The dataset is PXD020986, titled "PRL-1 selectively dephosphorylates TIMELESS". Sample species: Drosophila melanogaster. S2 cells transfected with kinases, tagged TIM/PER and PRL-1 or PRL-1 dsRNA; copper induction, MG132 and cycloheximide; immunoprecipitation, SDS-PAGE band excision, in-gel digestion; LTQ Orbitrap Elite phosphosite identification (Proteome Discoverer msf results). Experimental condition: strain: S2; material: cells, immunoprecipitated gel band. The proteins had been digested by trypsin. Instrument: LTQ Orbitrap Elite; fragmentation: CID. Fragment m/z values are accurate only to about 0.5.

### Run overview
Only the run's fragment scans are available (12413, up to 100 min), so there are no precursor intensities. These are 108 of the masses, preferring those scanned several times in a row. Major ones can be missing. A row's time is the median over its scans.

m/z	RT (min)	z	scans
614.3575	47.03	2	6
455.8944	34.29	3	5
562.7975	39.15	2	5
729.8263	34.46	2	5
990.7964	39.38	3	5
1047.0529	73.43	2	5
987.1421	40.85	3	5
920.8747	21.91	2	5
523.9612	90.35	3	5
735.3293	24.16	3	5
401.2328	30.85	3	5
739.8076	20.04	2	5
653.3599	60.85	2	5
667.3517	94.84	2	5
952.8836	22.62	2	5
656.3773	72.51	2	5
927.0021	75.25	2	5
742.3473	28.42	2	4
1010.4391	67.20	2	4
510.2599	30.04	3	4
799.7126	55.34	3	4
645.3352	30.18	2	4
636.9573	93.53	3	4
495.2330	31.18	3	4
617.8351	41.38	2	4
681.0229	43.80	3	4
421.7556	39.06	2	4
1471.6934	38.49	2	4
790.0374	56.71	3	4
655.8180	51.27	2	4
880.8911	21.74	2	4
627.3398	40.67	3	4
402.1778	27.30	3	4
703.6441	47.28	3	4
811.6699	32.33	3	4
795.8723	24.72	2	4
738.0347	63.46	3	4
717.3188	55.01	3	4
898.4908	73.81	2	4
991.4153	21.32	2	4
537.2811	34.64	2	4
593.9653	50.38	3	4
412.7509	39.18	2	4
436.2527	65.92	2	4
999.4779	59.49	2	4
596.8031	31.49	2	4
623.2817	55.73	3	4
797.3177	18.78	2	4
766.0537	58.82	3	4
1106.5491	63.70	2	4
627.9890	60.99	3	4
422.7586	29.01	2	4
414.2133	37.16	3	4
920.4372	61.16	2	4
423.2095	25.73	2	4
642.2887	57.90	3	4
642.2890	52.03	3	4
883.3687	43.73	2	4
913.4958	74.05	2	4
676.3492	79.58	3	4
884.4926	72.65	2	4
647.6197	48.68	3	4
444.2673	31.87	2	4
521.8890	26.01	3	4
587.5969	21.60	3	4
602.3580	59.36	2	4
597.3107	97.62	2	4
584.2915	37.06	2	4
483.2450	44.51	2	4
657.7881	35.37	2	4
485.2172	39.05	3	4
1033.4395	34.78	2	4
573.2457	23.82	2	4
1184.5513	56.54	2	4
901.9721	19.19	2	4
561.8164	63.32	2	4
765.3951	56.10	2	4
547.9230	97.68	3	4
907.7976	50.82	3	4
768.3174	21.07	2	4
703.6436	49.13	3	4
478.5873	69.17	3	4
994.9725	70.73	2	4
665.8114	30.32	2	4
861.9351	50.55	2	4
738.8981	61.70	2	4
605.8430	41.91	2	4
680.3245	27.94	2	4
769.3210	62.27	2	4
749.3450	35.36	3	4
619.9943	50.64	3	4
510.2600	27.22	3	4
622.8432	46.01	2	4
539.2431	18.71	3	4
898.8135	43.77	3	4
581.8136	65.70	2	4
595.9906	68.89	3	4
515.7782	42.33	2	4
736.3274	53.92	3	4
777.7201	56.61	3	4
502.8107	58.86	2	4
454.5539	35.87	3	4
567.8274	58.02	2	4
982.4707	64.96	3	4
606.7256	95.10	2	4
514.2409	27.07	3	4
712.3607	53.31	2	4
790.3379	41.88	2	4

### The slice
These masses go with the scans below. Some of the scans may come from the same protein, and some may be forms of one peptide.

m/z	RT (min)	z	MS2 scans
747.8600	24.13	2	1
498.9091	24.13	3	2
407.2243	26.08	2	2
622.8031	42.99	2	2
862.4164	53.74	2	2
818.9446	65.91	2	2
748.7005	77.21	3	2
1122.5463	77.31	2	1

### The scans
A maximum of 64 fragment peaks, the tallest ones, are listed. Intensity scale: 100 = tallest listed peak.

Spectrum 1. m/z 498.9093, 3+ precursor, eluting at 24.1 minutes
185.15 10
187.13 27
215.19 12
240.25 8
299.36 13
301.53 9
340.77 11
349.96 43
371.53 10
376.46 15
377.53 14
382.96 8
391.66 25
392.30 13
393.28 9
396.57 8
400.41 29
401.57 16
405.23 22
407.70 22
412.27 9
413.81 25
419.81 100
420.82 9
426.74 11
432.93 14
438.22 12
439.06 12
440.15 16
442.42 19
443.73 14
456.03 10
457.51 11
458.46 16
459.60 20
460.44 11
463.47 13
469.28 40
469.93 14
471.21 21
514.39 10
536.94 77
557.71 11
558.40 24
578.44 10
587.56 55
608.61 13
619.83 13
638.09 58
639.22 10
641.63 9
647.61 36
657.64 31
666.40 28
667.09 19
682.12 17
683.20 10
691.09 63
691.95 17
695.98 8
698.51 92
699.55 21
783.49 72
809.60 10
Peak assignments:
698.51  y6
536.94  y10++
638.09  y12++
587.56  y11++
349.96  y6++
400.41  y7++
666.40  y13++
699.55  y6 13C
443.73  y8++
514.39  y4
Potential peptides:
  YGTTVSSTPSHTTR (high)

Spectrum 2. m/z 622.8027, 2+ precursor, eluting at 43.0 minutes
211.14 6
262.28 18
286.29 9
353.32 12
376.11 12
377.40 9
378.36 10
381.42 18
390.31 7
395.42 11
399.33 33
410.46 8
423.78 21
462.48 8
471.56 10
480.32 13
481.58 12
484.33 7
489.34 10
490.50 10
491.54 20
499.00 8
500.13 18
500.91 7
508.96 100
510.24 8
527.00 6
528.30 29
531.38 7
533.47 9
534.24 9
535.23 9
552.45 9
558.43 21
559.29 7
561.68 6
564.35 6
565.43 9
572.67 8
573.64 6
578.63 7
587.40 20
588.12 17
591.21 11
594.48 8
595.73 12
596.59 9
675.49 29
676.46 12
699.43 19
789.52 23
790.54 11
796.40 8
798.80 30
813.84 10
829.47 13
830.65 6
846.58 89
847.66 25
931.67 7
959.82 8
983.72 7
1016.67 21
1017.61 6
Peak assignments:
508.96  y9++
846.58  y7 or b8
399.33  y3 or b4
675.49  y5
528.30  y4
789.52  y6
1016.67  y9
558.43  y10++
699.43  b7-H2O
262.28  y2
381.42  b4-H2O or y3-H2O
829.47  b8-NH3 or y7-NH3
676.46  y5 13C
790.54  y6 13C
395.42  y6++
286.29  b3
552.45  b6-H2O
983.72  b9
211.14  b2-H2O
1017.61  y9 13C
Potential peptides:
  EVGLGNFEHSR (high)

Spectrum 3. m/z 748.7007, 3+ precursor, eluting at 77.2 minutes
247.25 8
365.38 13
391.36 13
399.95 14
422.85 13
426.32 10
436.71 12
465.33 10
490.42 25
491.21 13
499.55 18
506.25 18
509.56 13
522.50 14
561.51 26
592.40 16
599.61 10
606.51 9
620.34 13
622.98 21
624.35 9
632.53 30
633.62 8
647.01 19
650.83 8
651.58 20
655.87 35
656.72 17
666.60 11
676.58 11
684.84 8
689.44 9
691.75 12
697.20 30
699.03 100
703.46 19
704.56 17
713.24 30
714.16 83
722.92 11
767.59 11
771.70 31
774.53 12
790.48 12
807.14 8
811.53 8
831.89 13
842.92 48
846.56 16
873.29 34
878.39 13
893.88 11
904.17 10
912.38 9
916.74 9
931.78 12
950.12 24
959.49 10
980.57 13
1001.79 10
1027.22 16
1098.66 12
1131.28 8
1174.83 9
Peak assignments:
655.87  b12-H2O++
771.70  b15++
632.53  y6
561.51  y5
490.42  y4
703.46  y7
620.34  b5
878.39  b18++
391.36  y3
774.53  y8
916.74  y10
606.51  b11-H2O++
633.62  y6 13C
807.14  b16++
Potential peptides:
  EQDC(cam)SNIPLATVAAAAAAVESR (high)

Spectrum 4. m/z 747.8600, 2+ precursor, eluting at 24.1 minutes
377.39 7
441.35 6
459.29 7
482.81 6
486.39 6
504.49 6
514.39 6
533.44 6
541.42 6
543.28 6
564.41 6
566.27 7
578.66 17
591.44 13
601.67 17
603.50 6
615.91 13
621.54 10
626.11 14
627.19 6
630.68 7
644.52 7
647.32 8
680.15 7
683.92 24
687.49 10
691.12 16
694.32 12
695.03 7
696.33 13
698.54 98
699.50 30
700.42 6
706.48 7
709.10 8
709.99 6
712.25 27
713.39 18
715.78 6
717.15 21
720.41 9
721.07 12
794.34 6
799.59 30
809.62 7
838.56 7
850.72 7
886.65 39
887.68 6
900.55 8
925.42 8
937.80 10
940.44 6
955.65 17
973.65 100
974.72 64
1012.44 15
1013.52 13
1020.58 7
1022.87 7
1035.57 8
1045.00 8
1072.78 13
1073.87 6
Peak assignments:
973.65  y9
698.54  y6
974.72  y9 13C
886.65  y8
699.50  y6 13C
799.59  y7
601.67  y5
955.65  y9-H2O
591.44  b6-H2O
1072.78  y10
696.33  b7
377.39  y3
504.49  b5-H2O
887.68  y8 13C
1073.87  y10 13C
514.39  y4
Potential peptides:
  YGTTVSSTPSHTTR (high)

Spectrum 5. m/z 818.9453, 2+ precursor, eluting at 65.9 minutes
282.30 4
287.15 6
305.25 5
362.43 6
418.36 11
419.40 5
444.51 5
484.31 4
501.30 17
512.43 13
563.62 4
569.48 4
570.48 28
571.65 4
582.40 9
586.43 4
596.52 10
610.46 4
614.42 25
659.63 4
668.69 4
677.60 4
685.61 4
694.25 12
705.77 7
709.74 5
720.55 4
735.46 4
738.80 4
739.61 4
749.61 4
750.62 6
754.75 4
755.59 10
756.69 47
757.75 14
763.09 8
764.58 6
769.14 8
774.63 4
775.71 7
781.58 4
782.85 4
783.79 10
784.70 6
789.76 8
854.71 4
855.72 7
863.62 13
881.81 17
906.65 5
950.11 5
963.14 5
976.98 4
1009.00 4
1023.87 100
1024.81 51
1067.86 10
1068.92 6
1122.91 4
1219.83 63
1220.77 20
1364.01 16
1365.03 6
Peak assignments:
1023.87  y9
1219.83  y11
1024.81  y9 13C
756.69  y6
570.48  y5
614.42  b6
1220.77  y11 13C
881.81  b9
1364.01  y13
757.75  y6 13C
512.43  y9++
863.62  b9-H2O
418.36  b4
596.52  b6-H2O
1067.86  b10
855.72  y7
1068.92  b10 13C
764.58  b8-H2O
1365.03  y13 13C
586.43  a6
1122.91  y10
571.65  y5 13C
Potential peptides:
  IC(cam)GSPVPAVWPNVIK (high)

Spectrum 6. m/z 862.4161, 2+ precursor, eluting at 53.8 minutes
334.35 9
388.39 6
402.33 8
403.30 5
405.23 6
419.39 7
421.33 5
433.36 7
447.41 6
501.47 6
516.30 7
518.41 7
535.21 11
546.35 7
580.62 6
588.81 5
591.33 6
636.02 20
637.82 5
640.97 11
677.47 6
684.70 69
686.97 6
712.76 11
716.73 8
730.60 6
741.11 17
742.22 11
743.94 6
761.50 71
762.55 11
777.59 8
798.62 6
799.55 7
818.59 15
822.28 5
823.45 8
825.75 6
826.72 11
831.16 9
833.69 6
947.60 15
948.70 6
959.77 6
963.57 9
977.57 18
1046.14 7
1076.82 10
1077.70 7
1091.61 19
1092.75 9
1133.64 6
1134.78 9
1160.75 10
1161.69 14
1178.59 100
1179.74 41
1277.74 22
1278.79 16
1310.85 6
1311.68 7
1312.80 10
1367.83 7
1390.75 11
Peak assignments:
1178.59  y10
761.50  y6
1179.74  y10 13C
1277.74  y11
1091.61  y9
977.57  y8
1278.79  y11 13C
1161.69  a11 or y10-NH3
1390.75  y12
762.55  y6 13C
1092.75  y9 13C
334.35  b3
963.57  b9
419.39  a4
447.41  b4
730.60  b7-NH3
686.97  y12-H2O++
Potential peptides:
  YGILVSNDTPEC(cam)LSR (high)

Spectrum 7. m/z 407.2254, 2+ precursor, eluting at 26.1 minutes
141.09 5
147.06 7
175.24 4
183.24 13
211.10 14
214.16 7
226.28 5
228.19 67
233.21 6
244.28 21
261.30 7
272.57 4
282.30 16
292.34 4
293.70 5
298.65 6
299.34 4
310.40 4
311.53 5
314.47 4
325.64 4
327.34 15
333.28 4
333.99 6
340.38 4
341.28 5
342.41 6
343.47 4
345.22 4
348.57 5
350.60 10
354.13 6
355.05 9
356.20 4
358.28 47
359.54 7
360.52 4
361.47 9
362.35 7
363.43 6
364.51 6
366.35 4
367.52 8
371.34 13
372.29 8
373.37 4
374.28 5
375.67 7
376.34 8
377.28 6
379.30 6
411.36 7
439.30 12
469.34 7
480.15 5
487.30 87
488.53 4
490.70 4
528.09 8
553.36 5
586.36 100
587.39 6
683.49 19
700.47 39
Peak assignments:
586.36  y5
487.30  y4
228.19  b2
358.28  y3
700.47  y6
244.28  y2
683.49  y6-NH3
327.34  b3
211.10  b2-NH3
439.30  b4-NH3
350.60  y6++
469.34  y4-H2O
587.39  y5 13C
341.28  y3-NH3
553.36  b5-NH3
299.34  a3
Potential peptides:
  LNVENPK (fairly high)

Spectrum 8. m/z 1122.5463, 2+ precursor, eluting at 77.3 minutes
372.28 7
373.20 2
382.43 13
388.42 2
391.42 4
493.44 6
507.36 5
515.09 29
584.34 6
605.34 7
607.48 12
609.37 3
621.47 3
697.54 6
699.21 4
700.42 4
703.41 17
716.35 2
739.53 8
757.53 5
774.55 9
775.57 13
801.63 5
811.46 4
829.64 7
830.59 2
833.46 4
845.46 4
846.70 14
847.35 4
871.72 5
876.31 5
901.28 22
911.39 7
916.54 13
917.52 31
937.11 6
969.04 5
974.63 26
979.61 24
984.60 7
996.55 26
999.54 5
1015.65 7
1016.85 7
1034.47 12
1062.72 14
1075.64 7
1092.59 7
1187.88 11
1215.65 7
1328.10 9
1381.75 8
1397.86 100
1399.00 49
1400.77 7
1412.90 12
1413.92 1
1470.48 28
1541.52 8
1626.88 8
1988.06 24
Same neutral mass as scan 3, in a different charge state and at about the same time. Shared peaks include that scan's y3, y7, y8 and y10.
Peak assignments:
1397.86  y15
1399.00  y15 13C
515.09  b4-H2O
1470.48  b14
703.41  y7
916.54  y10
1187.88  y13
774.55  y8
1381.75  b13-H2O
1015.65  y11
757.53  y8-NH3
845.46  y9
391.42  y3
847.35  b7
716.35  b6-H2O
Potential peptides:
  EQDC(cam)SNIPLATVAAAAAAVESR (fairly high)

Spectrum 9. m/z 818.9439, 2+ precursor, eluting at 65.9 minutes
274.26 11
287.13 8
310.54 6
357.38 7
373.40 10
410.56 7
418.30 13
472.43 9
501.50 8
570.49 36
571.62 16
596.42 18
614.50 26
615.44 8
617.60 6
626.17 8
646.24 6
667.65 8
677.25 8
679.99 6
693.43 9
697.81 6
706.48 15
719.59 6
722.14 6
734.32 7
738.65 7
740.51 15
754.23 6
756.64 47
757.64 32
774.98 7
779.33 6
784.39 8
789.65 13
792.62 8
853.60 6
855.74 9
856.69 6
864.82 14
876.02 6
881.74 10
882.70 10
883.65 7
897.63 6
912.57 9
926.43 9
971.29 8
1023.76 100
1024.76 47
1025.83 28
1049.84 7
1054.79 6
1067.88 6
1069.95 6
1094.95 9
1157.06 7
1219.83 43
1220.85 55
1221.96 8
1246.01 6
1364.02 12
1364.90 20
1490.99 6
The same precursor as scan 5 and at about the same time. Recurring here: that scan's b9, b10, y5, y6, y7, y9, y11 and y13.
Peak assignments:
1023.76  y9
1024.76  y9 13C
756.64  y6
1219.83  y11
570.49  y5
614.50  b6
596.42  b6-H2O
571.62  y5 13C
418.30  b4
1364.02  y13
274.26  b2
881.74  b9
855.74  y7
926.43  y8
693.43  b7-H2O
615.44  b6 13C
1049.84  b10-H2O
738.65  y6-H2O
856.69  y7 13C
853.60  a9
1490.99  b14
1067.88  b10
Potential peptides:
  IC(cam)GSPVPAVWPNVIK (high)

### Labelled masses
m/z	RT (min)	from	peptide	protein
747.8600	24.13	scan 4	YGTTVSSTPSHTTR	Cdk12
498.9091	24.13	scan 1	YGTTVSSTPSHTTR	Cdk12
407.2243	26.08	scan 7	LNVENPK	lacZ
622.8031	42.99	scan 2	EVGLGNFEHSR	Cdk12
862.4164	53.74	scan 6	YGILVSNDTPEC(cam)LSR	Tdg
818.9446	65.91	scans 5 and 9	IC(cam)GSPVPAVWPNVIK	Cdk12
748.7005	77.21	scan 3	EQDC(cam)SNIPLATVAAAAAAVESR	Tdg
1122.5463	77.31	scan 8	EQDC(cam)SNIPLATVAAAAAAVESR	Tdg

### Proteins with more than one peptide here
- Scans 1, 2, 4, 5 and 9: 3 peptides of Cyclin-dependent kinase 12 (Cdk12, Q9VP22). These scans cover residues 378-388, 442-455 and 1029-1043 of its 1157 residues.
- Scans 3, 6 and 8: 2 peptides of G/T mismatch-specific thymine DNA glycosylase (Tdg, Q9V4D8). These scans cover residues 668-682 and 1457-1478 of its 1738 residues.